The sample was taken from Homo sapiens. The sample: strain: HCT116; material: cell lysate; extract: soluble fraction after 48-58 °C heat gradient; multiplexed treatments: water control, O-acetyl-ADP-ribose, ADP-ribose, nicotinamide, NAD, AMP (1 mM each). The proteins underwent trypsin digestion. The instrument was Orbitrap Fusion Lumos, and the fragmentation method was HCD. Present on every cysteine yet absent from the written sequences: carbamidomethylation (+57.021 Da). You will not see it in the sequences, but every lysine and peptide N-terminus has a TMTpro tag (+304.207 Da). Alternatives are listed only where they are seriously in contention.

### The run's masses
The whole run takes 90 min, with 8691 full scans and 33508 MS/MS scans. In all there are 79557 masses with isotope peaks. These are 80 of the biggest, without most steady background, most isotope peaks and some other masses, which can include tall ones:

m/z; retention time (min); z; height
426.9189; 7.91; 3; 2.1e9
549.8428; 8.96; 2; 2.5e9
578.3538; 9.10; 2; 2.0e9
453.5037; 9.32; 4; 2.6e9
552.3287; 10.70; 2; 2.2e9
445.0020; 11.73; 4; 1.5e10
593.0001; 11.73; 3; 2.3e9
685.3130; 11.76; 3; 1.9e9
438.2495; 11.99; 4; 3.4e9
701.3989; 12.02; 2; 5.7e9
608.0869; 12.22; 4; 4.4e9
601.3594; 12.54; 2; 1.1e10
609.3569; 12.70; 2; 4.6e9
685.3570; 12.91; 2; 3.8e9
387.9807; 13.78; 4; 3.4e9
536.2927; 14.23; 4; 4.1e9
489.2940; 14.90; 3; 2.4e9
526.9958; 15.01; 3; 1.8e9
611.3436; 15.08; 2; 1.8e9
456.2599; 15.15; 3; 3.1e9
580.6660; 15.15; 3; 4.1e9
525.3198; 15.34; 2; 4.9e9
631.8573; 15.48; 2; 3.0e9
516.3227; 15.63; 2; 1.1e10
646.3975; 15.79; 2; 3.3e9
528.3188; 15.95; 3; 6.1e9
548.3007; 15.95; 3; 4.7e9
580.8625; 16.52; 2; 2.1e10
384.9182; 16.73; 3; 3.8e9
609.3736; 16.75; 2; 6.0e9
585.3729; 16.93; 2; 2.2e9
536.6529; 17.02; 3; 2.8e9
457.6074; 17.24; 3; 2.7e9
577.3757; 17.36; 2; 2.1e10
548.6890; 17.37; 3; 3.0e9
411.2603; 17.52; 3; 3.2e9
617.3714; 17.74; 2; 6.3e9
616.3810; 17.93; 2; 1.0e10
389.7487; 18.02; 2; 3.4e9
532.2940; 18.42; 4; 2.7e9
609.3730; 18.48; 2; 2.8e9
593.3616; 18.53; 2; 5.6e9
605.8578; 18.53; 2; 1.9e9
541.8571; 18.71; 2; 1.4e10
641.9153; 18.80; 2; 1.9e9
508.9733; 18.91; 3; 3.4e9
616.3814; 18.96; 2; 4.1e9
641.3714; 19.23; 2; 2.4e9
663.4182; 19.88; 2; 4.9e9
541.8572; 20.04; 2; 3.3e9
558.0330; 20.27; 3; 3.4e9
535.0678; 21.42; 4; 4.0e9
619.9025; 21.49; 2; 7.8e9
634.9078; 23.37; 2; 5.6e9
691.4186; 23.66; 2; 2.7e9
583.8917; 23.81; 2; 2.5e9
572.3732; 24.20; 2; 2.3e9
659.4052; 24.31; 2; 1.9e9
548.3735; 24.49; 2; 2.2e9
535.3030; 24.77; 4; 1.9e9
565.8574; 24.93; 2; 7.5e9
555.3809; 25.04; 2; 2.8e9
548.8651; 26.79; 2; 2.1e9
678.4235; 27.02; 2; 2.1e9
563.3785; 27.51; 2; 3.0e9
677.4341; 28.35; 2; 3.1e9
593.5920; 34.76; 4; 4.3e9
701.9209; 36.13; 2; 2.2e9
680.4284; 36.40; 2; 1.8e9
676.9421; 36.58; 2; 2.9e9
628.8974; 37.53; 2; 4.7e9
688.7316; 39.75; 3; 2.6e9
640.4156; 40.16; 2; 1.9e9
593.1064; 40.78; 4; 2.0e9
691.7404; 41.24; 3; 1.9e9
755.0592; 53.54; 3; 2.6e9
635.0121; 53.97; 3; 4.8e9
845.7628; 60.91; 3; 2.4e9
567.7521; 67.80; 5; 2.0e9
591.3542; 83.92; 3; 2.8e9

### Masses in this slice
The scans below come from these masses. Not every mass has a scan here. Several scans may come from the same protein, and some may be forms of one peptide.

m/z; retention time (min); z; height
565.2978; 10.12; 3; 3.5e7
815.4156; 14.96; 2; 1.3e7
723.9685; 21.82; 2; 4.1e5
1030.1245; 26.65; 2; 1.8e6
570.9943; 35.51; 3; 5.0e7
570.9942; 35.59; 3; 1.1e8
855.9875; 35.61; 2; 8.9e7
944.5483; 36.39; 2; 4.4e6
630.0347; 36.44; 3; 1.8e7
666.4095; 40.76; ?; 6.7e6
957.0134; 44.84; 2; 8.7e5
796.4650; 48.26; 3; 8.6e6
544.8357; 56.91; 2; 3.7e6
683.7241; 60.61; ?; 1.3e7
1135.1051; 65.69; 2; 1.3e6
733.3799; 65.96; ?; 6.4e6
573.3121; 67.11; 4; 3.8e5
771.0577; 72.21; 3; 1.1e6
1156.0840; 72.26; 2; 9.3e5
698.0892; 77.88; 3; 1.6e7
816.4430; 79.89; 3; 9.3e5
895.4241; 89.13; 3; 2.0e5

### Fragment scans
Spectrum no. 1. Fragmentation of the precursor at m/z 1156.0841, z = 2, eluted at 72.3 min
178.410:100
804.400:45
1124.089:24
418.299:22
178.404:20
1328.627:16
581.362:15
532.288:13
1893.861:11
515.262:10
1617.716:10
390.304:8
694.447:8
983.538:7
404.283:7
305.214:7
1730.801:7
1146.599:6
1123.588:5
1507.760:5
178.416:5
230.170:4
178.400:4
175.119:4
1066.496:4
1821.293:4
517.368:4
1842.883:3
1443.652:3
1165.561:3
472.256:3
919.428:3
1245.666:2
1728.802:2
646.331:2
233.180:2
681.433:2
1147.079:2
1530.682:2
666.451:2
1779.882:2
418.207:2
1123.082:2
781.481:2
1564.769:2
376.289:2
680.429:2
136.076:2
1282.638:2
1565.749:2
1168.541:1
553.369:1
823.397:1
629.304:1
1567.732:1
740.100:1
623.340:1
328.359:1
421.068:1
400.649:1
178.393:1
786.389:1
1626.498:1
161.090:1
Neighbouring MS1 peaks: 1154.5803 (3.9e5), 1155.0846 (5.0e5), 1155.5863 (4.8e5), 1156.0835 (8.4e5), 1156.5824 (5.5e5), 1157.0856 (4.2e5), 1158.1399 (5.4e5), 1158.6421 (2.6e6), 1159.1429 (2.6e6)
Peptide call: IYISSDYVFDGTNPPYR
Confidence in the match: 99%
Protein: Methionine adenosyltransferase 2 subunit beta (MAT2B, Q9NZL9)
Fragment annotation:
| m/z | ion |
|---|---|
| 136.076 | Y immonium |
| 175.119 | y1 |
| 305.214 | tag ion |
| 390.304 | a1 |
| 418.207 | y3-NH3 |
| 418.299 | b1 |
| 515.262 | y4-NH3 |
| 532.288 | y4 |
| 553.369 | a2 |
| 581.362 | b2 |
| 629.304 | y5-NH3 |
| 646.331 | y5 |
| 666.451 | a3 |
| 694.447 | b3 |
| 781.481 | b4 |
| 786.389 | y7-H2O |
| 804.400 | y7 |
| 919.428 | y8 |
| 983.538 | b6 |
| 1066.496 | y9 |
| 1146.599 | b7 |
| 1147.079 | precursor-H2O++ |
| 1165.561 | y10 |
| 1245.666 | b8 |
| 1328.627 | y11 |
| 1443.652 | y12 |
| 1507.760 | b10 |
| 1530.682 | y13 |
| 1617.716 | y14 |
| 1730.801 | y15 |
| 1779.882 | b13 |
| 1893.861 | y16 |

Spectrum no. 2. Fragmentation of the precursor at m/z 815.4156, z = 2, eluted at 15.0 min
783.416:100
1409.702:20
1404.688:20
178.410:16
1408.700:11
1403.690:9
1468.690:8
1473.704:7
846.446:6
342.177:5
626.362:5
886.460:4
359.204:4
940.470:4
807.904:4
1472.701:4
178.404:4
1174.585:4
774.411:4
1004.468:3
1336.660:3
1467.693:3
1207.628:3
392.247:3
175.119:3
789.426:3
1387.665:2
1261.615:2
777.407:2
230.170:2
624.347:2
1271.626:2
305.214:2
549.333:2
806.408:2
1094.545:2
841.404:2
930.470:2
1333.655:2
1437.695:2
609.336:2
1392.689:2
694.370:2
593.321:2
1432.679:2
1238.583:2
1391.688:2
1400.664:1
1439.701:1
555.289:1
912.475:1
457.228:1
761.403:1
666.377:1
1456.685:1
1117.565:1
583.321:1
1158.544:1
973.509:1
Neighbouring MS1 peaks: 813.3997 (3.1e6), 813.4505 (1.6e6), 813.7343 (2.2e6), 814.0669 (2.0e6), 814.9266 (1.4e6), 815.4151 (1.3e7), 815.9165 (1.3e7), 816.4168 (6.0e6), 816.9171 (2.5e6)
Peptide call: SGGSTM[+15.9949]YPGLPSR
Confidence in the match: 90%
Protein: Actin-related protein 2 (ACTR2, P61160)
Fragment annotation:
| m/z | ion |
|---|---|
| 175.119 | y1 |
| 305.214 | tag ion |
| 342.177 | y3-NH3 |
| 359.204 | y3 |
| 392.247 | b1 |
| 593.321 | b4 |
| 609.336 | y6-NH3 |
| 626.362 | y6 |
| 666.377 | a5 |
| 694.370 | b5 |
| 777.407 | b6-CH4SO |
| 783.416 | precursor-CH4SO++ |
| 789.426 | y7 |
| 806.408 | precursor-H2O++ |
| 841.404 | b6 |
| 940.470 | b7-CH4SO |
| 973.509 | y9-CH4SO |
| 1004.468 | b7 |
| 1094.545 | b9-CH4SO |
| 1117.565 | y11-CH4SO |
| 1158.544 | b9 |
| 1174.585 | y12-CH4SO |
| 1207.628 | b10-CH4SO |
| 1238.583 | y12 |
| 1271.626 | b10 |
| 1437.695 | b12-H2O |

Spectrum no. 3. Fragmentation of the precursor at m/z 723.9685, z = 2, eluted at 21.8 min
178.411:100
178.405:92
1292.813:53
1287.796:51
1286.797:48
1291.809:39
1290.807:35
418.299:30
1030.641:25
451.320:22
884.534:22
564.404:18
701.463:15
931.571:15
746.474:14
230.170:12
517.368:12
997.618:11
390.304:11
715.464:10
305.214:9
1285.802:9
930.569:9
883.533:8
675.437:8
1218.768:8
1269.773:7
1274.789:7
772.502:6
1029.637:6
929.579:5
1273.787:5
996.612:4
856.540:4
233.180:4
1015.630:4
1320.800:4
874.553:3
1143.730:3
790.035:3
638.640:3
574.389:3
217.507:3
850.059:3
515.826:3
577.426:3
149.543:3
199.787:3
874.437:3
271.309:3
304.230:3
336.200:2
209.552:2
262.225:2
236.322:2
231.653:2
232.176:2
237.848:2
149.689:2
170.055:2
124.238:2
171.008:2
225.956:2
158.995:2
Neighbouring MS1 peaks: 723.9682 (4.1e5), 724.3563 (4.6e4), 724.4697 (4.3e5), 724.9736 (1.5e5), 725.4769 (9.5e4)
Peptide call: LVGTAHLK
Confidence in the match: 99%
Protein: Coiled-coil and C2 domain-containing protein 1B (CC2D1B, Q5T0F9)
Fragment annotation:
| m/z | ion |
|---|---|
| 305.214 | tag ion |
| 390.304 | a1 |
| 418.299 | b1 |
| 451.320 | y1 |
| 517.368 | b2 |
| 564.404 | y2 |
| 574.389 | b3 |
| 675.437 | b4 |
| 701.463 | y3 |
| 746.474 | b5 |
| 772.502 | y4 |
| 883.533 | b6 |
| 930.569 | y6 |
| 996.612 | b7 |
| 1029.637 | y7 |

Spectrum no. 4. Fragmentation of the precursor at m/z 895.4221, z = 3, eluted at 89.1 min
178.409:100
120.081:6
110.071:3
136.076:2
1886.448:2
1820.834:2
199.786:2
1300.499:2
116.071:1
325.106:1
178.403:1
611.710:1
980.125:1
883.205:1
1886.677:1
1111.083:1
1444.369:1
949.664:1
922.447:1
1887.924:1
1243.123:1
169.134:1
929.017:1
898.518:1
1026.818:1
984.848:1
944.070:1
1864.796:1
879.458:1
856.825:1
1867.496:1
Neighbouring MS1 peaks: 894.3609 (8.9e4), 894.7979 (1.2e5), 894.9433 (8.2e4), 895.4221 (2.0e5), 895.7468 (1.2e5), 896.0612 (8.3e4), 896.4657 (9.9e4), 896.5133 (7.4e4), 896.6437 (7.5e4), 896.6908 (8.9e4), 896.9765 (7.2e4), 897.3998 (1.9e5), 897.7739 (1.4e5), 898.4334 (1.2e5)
Peptide call: unassigned

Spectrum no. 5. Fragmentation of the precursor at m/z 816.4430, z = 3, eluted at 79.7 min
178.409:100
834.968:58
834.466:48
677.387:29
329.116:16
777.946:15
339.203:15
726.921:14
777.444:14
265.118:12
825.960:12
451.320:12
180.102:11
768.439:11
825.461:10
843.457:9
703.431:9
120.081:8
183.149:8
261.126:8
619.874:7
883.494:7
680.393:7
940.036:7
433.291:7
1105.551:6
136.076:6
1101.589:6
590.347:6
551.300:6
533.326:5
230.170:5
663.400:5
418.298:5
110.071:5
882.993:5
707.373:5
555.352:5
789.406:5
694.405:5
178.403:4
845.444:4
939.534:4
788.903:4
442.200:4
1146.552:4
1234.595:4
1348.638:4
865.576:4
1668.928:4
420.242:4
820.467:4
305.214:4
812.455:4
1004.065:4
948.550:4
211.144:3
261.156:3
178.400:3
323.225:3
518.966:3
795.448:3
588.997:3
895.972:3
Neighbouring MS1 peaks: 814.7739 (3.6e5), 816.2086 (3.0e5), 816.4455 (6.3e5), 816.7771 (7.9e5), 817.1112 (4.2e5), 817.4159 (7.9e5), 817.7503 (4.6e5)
Peptide call: KQPFEDVTNPLQIM[+15.9949]Y
Confidence in the match: 99%
Protein: Receptor-interacting serine/threonine-protein kinase 2 (RIPK2, O43353)
Fragment annotation:
| m/z | ion |
|---|---|
| 120.081 | F immonium |
| 136.076 | Y immonium |
| 265.118 | y2-CH4SO |
| 305.214 | tag ion |
| 329.116 | y2 |
| 339.203 | internal PLQ |
| 433.291 | b2++ |
| 442.200 | y3 |
| 555.352 | b4++ |
| 619.874 | b5++ |
| 677.387 | b6++ |
| 726.921 | b7++ |
| 768.439 | b8-H2O++ |
| 777.444 | b8++ |
| 777.946 | b8++ 13C |
| 825.461 | b9-H2O++ |
| 825.960 | b9-NH3++ |
| 834.466 | b9++ |
| 834.968 | b9++ 13C |
| 865.576 | b2 |
| 882.993 | b10++ |
| 883.494 | b10++ 13C |
| 939.534 | b11++ |
| 940.036 | b11++ 13C |

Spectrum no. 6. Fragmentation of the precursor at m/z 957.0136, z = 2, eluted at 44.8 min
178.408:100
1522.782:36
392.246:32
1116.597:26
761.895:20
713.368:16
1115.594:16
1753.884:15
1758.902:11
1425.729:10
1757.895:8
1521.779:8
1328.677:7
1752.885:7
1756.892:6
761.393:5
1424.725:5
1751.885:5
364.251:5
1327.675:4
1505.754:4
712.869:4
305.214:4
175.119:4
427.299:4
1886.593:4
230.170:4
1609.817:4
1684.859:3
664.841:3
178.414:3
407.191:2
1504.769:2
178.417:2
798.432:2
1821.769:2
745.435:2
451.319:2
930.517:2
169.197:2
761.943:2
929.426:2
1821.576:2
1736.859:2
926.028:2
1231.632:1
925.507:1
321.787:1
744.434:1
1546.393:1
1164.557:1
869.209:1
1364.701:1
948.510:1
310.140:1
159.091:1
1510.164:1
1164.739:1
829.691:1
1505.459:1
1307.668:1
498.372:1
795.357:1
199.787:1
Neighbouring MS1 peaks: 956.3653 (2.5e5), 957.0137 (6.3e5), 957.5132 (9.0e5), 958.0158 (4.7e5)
Peptide call: SPPPDGQWGSQLLAR
Confidence in the match: 99%
Protein: Sorting nexin-21 (SNX21, Q969T3)
Fragment annotation:
| m/z | ion |
|---|---|
| 159.091 | W immonium |
| 175.119 | y1 |
| 305.214 | tag ion |
| 310.140 | internal PPD |
| 364.251 | a1 |
| 392.246 | b1 |
| 407.191 | internal PPPD |
| 712.869 | y13++ |
| 744.434 | y7 |
| 761.393 | y14++ |
| 798.432 | b5 |
| 930.517 | y8 |
| 1115.594 | y10 |
| 1327.675 | y12 |
| 1424.725 | y13 |
| 1521.779 | y14 |

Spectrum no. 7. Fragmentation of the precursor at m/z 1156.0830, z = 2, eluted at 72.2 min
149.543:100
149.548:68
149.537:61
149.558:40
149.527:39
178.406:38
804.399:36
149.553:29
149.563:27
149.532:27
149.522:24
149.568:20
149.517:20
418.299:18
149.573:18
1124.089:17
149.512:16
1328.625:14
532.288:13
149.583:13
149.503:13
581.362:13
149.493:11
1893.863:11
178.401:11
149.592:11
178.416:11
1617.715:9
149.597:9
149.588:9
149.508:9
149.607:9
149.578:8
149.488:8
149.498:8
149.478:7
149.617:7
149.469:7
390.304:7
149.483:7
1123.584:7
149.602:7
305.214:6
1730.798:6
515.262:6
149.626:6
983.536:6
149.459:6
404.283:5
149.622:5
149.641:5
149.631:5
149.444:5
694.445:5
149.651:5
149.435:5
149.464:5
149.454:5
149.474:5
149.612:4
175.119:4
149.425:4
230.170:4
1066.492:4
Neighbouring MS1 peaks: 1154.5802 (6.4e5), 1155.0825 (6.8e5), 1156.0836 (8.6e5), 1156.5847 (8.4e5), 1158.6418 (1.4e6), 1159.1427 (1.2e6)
Same precursor as scan 1 and at about the same time. Shared peaks include that scan's y1, y4, y7, y9, y11, y14, y15 and y16.
Peptide call: IYISSDYVFDGTNPPYR
Confidence in the match: 99%
Protein: Methionine adenosyltransferase 2 subunit beta (MAT2B, Q9NZL9)
Fragment annotation:
| m/z | ion |
|---|---|
| 175.119 | y1 |
| 305.214 | tag ion |
| 390.304 | a1 |
| 418.299 | b1 |
| 515.262 | y4-NH3 |
| 532.288 | y4 |
| 581.362 | b2 |
| 694.445 | b3 |
| 804.399 | y7 |
| 983.536 | b6 |
| 1066.492 | y9 |
| 1328.625 | y11 |
| 1617.715 | y14 |
| 1730.798 | y15 |
| 1893.863 | y16 |

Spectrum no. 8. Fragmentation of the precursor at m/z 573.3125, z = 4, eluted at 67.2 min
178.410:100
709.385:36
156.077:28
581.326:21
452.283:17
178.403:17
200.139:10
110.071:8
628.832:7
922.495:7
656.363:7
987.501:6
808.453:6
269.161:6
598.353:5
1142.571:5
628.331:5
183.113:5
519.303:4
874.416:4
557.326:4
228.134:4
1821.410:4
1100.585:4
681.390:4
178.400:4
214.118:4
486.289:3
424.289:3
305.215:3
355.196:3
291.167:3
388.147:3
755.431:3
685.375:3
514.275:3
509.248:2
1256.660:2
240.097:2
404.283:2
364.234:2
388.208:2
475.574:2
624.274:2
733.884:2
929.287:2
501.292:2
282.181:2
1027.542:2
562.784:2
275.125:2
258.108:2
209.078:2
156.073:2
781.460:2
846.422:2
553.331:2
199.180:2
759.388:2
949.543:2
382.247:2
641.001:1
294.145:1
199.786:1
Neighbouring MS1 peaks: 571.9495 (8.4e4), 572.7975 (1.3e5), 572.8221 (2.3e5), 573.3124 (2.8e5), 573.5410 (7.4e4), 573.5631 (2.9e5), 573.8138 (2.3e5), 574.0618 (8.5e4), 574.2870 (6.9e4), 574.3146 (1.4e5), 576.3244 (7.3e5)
Peptide call: FEQVNLLDSNAVHHIIH
Confidence in the match: 99%
Protein: Methionine adenosyltransferase 2 subunit beta (MAT2B, Q9NZL9)
Fragment annotation:
| m/z | ion |
|---|---|
| 110.071 | H immonium |
| 156.077 | y1 |
| 200.139 | internal QV-CO |
| 214.118 | internal VN |
| 228.134 | internal QV |
| 240.097 | internal EQ-H2O |
| 258.108 | internal EQ |
| 269.161 | y2 |
| 275.125 | internal HH |
| 305.215 | tag ion |
| 364.234 | y3-H2O |
| 382.247 | y3 |
| 388.147 | internal DSNA |
| 388.208 | internal HHI |
| 424.289 | a1 |
| 452.283 | b1 |
| 501.292 | y4-H2O |
| 514.275 | y9++ |
| 519.303 | y4 |
| 553.331 | a2 |
| 562.784 | y10-H2O++ |
| 581.326 | b2 |
| 628.331 | y11++ |
| 656.363 | y5 |
| 681.390 | a3 |
| 709.385 | b3 |
| 755.431 | y6 |
| 808.453 | b4 |
| 922.495 | b5 |
| 1027.542 | y9 |
| 1142.571 | y10 |

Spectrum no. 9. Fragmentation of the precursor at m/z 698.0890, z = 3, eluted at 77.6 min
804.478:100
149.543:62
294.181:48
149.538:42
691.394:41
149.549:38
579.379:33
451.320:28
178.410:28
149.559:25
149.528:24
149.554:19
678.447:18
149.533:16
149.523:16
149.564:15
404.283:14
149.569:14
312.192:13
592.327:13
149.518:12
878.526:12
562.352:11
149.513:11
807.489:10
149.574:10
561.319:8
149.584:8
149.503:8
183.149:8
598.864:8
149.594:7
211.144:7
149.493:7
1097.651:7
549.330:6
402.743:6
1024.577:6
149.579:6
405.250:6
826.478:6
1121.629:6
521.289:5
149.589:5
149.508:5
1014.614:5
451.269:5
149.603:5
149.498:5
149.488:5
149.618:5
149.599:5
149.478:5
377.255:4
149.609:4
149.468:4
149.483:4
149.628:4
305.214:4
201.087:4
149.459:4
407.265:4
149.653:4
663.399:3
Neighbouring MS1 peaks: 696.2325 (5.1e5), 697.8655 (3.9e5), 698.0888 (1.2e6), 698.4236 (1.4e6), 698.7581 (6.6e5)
Peptide call: TDAVLPLTVAEVQK
Confidence in the match: 99%
Protein: Mesothelin (MSLN, Q13421)
Fragment annotation:
| m/z | ion |
|---|---|
| 294.181 | internal PLT-H2O |
| 305.214 | tag ion |
| 312.192 | internal PLT |
| 451.320 | y1 |
| 521.289 | b2 |
| 562.352 | y2-NH3 |
| 579.379 | y2 |
| 592.327 | b3 |
| 663.399 | a4 |
| 678.447 | y3 |
| 691.394 | b4 |
| 804.478 | b5 |
| 807.489 | y4 |
| 878.526 | y5 |
| 1014.614 | b7 |
| 1097.651 | b8-H2O |

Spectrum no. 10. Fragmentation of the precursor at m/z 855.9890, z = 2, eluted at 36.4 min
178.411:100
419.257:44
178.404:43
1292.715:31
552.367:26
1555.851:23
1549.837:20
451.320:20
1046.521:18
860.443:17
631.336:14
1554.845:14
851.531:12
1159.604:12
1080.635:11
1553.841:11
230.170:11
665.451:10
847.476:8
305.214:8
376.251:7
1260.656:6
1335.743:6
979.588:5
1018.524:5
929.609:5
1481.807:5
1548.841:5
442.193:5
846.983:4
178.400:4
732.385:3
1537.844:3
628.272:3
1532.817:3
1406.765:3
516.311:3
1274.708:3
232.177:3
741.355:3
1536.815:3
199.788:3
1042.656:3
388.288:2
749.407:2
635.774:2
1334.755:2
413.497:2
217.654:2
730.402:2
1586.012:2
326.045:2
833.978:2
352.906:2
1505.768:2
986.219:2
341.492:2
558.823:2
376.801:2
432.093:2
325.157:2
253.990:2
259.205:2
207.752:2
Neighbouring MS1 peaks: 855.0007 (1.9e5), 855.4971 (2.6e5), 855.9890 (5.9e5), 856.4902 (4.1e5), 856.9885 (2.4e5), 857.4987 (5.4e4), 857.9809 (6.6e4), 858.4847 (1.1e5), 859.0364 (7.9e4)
Peptide call: NPDTQWITK
Confidence in the match: 99%
Protein: Large ribosomal subunit protein eL15 (RPL15, P61313)
Fragment annotation:
| m/z | ion |
|---|---|
| 305.214 | tag ion |
| 419.257 | b1 |
| 442.193 | internal PDTQ |
| 451.320 | y1 |
| 516.311 | b2 |
| 552.367 | y2 |
| 628.272 | internal PDTQW |
| 631.336 | b3 |
| 665.451 | y3 |
| 732.385 | b4 |
| 741.355 | internal PDTQWI |
| 846.983 | precursor-H2O++ |
| 847.476 | precursor-NH3++ |
| 851.531 | y4 |
| 860.443 | b5 |
| 979.588 | y5 |
| 1018.524 | a6 |
| 1046.521 | b6 |
| 1080.635 | y6 |
| 1159.604 | b7 |
| 1260.656 | b8 |
| 1274.708 | y8-H2O |
| 1292.715 | y8 |

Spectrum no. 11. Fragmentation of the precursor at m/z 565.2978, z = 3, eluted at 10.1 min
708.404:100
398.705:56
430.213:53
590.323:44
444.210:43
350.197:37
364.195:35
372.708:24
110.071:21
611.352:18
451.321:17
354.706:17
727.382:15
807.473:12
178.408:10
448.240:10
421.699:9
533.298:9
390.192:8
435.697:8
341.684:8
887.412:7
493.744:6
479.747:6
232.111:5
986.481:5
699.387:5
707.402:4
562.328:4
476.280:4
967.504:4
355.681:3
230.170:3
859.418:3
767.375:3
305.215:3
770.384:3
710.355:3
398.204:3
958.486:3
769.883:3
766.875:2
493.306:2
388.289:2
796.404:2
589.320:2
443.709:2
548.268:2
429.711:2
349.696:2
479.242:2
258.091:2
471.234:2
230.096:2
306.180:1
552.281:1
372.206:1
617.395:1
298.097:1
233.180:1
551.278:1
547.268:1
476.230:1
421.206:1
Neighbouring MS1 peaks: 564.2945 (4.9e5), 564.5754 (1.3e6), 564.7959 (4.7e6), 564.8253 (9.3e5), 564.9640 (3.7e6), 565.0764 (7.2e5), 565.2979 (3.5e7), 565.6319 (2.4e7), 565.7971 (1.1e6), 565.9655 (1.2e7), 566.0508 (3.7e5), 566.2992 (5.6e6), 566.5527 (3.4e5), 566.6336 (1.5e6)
Peptide call: GNNHCVPCK
Confidence in the match: 99%
Protein: Tumor necrosis factor receptor superfamily member 3 (LTBR, P36941)
Fragment annotation:
| m/z | ion |
|---|---|
| 110.071 | H immonium |
| 230.096 | internal PC-CO |
| 258.091 | internal PC |
| 298.097 | internal HC |
| 305.215 | tag ion |
| 306.180 | y2++ |
| 354.706 | y3++ |
| 355.681 | b4-NH3++ |
| 364.195 | b4++ |
| 435.697 | b5-NH3++ |
| 444.210 | b5++ |
| 451.321 | y1 |
| 476.280 | b2 |
| 493.744 | b6++ |
| 562.328 | a3 |
| 590.323 | b3 |
| 611.352 | y2 |
| 699.387 | a4 |
| 708.404 | y3 |
| 710.355 | b4-NH3 |
| 727.382 | b4 |
| 807.473 | y4 |
| 859.418 | a5 |
| 887.412 | b5 |
| 958.486 | a6 |
| 967.504 | y5 |
| 986.481 | b6 |

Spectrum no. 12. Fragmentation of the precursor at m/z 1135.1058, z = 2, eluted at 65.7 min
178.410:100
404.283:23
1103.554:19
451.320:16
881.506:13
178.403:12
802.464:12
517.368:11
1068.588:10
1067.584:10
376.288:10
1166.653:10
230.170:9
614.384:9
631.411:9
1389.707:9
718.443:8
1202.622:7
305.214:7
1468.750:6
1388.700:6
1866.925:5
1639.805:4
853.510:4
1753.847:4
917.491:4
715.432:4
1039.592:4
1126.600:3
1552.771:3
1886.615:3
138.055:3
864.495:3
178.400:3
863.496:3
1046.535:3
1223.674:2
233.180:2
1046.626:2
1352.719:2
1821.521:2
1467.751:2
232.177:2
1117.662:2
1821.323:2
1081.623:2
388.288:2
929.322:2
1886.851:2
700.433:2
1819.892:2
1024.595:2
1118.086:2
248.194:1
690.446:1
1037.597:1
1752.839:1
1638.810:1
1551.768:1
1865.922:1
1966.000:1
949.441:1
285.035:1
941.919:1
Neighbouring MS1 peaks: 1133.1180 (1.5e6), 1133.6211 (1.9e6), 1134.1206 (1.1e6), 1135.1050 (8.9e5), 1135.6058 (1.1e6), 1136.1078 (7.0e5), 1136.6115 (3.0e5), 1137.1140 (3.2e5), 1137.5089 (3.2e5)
Peptide call: VLNSYWVGEDSTYK
Confidence in the match: 99%
Protein: Large ribosomal subunit protein eL15 (RPL15, P61313)
Fragment annotation:
| m/z | ion |
|---|---|
| 305.214 | tag ion |
| 376.288 | a1 |
| 404.283 | b1 |
| 451.320 | y1 |
| 517.368 | b2 |
| 614.384 | y2 |
| 631.411 | b3 |
| 690.446 | a4 |
| 700.433 | b4-H2O |
| 715.432 | y3 |
| 718.443 | b4 |
| 802.464 | y4 |
| 853.510 | a5 |
| 863.496 | b5-H2O |
| 864.495 | b5-H2O 13C |
| 881.506 | b5 |
| 917.491 | y5 |
| 1039.592 | a6 |
| 1046.535 | y6 |
| 1067.584 | b6 |
| 1068.588 | b6 13C |
| 1103.554 | y7 |
| 1126.600 | precursor-NH3++ |
| 1166.653 | b7 |
| 1202.622 | y8 |
| 1223.674 | b8 |
| 1352.719 | b9 |
| 1388.700 | y9 |
| 1389.707 | y9 13C |
| 1467.751 | b10 |
| 1551.768 | y10 |
| 1638.810 | y11 |
| 1752.839 | y12 |
| 1865.922 | y13 |

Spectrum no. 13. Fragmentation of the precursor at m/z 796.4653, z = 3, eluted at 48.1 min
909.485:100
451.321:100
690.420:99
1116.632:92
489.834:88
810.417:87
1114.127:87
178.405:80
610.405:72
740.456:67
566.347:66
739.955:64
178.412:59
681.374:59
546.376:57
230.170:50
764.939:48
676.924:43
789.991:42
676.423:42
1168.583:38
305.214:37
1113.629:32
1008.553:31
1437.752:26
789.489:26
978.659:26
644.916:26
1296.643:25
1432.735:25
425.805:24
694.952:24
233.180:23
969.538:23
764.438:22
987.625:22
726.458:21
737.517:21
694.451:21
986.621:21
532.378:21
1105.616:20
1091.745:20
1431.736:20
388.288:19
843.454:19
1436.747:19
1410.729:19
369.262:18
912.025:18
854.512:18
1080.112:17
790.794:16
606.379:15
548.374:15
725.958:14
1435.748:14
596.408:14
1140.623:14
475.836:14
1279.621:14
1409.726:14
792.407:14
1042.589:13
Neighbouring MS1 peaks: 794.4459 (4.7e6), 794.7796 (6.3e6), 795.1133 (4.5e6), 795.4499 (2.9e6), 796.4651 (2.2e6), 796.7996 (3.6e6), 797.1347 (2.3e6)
Peptide call: KLQIQCVVEDDK
Confidence in the match: 99%
Protein: Elongation factor 1-beta (EEF1B2, P24534) (or a close relative)
Fragment annotation:
| m/z | ion |
|---|---|
| 305.214 | tag ion |
| 369.262 | b1++ |
| 425.805 | b2++ |
| 451.321 | y1 |
| 489.834 | b3++ |
| 546.376 | b4++ |
| 566.347 | y2 |
| 610.405 | b5++ |
| 681.374 | y3 |
| 690.420 | b6++ |
| 737.517 | b1 |
| 739.955 | b7++ |
| 740.456 | b7++ 13C |
| 789.489 | b8++ |
| 789.991 | b8++ 13C |
| 790.794 | precursor-NH3+++ |
| 792.407 | y4-H2O |
| 810.417 | y4 |
| 909.485 | y5 |
| 978.659 | b3 |
| 1008.553 | y6 |
| 1091.745 | b4 |
| 1168.583 | y7 |
| 1279.621 | y8-NH3 |
| 1296.643 | y8 |
| 1409.726 | y9 |
| 1410.729 | y9 13C |

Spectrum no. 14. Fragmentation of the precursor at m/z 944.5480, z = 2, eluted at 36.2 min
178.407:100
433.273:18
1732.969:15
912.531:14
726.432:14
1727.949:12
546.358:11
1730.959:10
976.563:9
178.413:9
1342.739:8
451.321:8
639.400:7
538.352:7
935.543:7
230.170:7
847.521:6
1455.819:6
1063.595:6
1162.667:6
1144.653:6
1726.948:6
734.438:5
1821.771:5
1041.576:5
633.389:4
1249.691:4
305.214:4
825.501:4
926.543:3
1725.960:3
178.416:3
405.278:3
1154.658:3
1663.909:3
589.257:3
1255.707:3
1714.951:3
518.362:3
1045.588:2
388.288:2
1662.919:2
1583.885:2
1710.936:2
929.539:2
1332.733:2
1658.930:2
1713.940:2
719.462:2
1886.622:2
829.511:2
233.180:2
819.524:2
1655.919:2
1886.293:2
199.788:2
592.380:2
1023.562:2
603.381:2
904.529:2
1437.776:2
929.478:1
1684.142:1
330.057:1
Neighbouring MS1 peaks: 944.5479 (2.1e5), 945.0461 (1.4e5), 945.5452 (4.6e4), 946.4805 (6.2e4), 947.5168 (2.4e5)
Peptide call: QISTLESVSTSK
Confidence in the match: 99%
Protein: E3 UFM1-protein ligase 1 (UFL1, O94874)
Fragment annotation:
| m/z | ion |
|---|---|
| 305.214 | tag ion |
| 405.278 | a1 |
| 433.273 | b1 |
| 451.321 | y1 |
| 518.362 | a2 |
| 538.352 | y2 |
| 546.358 | b2 |
| 633.389 | b3 |
| 639.400 | y3 |
| 726.432 | y4 |
| 734.438 | b4 |
| 819.524 | a5 |
| 825.501 | y5 |
| 829.511 | b5-H2O |
| 847.521 | b5 |
| 912.531 | y6 |
| 935.543 | precursor-H2O++ |
| 976.563 | b6 |
| 1023.562 | y7-H2O |
| 1041.576 | y7 |
| 1045.588 | b7-H2O |
| 1063.595 | b7 |
| 1144.653 | b8-H2O |
| 1154.658 | y8 |
| 1162.667 | b8 |
| 1249.691 | b9 |
| 1255.707 | y9 |
| 1332.733 | b10-H2O |
| 1342.739 | y10 |
| 1437.776 | b11 |
| 1455.819 | y11 |

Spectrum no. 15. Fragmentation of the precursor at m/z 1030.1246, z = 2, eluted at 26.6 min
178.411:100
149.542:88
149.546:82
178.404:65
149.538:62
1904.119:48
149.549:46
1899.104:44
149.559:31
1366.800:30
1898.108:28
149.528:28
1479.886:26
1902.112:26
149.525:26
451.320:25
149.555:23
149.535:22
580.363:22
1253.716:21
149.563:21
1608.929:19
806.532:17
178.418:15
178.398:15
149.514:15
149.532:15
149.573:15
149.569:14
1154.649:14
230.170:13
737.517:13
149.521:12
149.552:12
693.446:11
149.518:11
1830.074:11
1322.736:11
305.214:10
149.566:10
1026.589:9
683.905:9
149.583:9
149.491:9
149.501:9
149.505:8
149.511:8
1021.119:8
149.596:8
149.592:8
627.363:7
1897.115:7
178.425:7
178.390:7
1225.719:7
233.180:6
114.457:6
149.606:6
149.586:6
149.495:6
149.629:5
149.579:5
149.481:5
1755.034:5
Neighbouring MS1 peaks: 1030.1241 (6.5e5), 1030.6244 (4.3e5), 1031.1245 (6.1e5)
Peptide call: KCEQVLIEK
Confidence in the match: 99%
Protein: Cullin-1 (CUL1, Q13616)
Fragment annotation:
| m/z | ion |
|---|---|
| 305.214 | tag ion |
| 451.320 | y1 |
| 580.363 | y2 |
| 627.363 | b5++ |
| 683.905 | b6++ |
| 693.446 | y3 |
| 737.517 | b1 |
| 806.532 | y4 |
| 1021.119 | precursor-H2O++ |
| 1026.589 | b3 |
| 1154.649 | b4 |
| 1225.719 | a5 |
| 1253.716 | b5 |
| 1322.736 | y8 |
| 1366.800 | b6 |
| 1479.886 | b7 |
| 1608.929 | b8 |

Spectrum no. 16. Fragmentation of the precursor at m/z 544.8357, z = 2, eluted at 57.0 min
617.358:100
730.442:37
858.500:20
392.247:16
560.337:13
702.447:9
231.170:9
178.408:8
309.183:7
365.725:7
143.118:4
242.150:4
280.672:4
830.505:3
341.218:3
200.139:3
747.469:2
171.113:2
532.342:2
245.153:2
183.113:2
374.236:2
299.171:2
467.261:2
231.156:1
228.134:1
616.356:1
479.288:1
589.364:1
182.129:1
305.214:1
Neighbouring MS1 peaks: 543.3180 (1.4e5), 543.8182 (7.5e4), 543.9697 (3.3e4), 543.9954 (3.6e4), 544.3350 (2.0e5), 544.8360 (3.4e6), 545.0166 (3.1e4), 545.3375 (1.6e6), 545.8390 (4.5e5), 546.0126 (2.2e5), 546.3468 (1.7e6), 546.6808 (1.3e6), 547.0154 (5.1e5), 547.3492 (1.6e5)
Peptide call: SPAGLQVL
Confidence in the match: 99%
Protein: Elongation factor 1-beta (EEF1B2, P24534)
Fragment annotation:
| m/z | ion |
|---|---|
| 143.118 | internal GL-CO |
| 171.113 | internal GL |
| 200.139 | internal QV-CO |
| 228.134 | internal QV |
| 231.170 | y2 |
| 242.150 | internal LQ |
| 299.171 | internal GLQ |
| 305.214 | tag ion |
| 341.218 | y3-H2O |
| 392.247 | b1 |
| 467.261 | internal PAGLQ |
| 532.342 | a3 |
| 560.337 | b3 |
| 589.364 | a4 |
| 617.358 | b4 |
| 702.447 | a5 |
| 730.442 | b5 |
| 830.505 | a6 |
| 858.500 | b6 |

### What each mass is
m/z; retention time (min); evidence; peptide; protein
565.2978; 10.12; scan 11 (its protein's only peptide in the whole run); GNNHCVPCK; LTBR (rests on one peptide)
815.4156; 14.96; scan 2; SGGSTM[+15.9949]YPGLPSR; ACTR2
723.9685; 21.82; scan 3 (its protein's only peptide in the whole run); LVGTAHLK; CC2D1B (rests on one peptide)
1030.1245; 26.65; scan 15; KCEQVLIEK; CUL1
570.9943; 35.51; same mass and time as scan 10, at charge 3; NPDTQWITK; RPL15
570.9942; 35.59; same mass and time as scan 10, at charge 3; NPDTQWITK; RPL15
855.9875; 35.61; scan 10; NPDTQWITK; RPL15
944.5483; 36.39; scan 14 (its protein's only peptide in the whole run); QISTLESVSTSK; UFL1 (rests on one peptide)
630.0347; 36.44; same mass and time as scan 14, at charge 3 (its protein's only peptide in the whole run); QISTLESVSTSK; UFL1 (rests on one peptide)
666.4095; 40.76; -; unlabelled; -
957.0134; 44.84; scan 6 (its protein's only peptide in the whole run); SPPPDGQWGSQLLAR; SNX21 (rests on one peptide)
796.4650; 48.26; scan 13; KLQIQCVVEDDK; EEF1B2 (or a close relative)
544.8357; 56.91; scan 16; SPAGLQVL; EEF1B2
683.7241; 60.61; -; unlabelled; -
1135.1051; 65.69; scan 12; VLNSYWVGEDSTYK; RPL15
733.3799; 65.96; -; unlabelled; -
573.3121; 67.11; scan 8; FEQVNLLDSNAVHHIIH; MAT2B
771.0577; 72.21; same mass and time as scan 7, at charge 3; IYISSDYVFDGTNPPYR; MAT2B
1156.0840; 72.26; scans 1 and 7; IYISSDYVFDGTNPPYR; MAT2B
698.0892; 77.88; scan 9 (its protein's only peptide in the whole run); TDAVLPLTVAEVQK; MSLN (rests on one peptide)
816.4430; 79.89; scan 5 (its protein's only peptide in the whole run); KQPFEDVTNPLQIM[+15.9949]Y; RIPK2 (rests on one peptide)
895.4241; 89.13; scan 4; unlabelled; -

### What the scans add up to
- Scans 1, 7 and 8: 2 peptides of Methionine adenosyltransferase 2 subunit beta (MAT2B, Q9NZL9). These scans cover residues 67-83 and 132-148 of its 334 residues.
- Scans 10 and 12: 2 peptides of Large ribosomal subunit protein eL15 (RPL15, P61313). These scans cover residues 115-128 and 145-153 of its 204 residues.
- Scans 13 and 16: 2 peptides of Elongation factor 1-beta (EEF1B2, P24534). These scans cover residues 8-15 and 186-197 of its 225 residues. 1 of the peptides could also come from a close relative.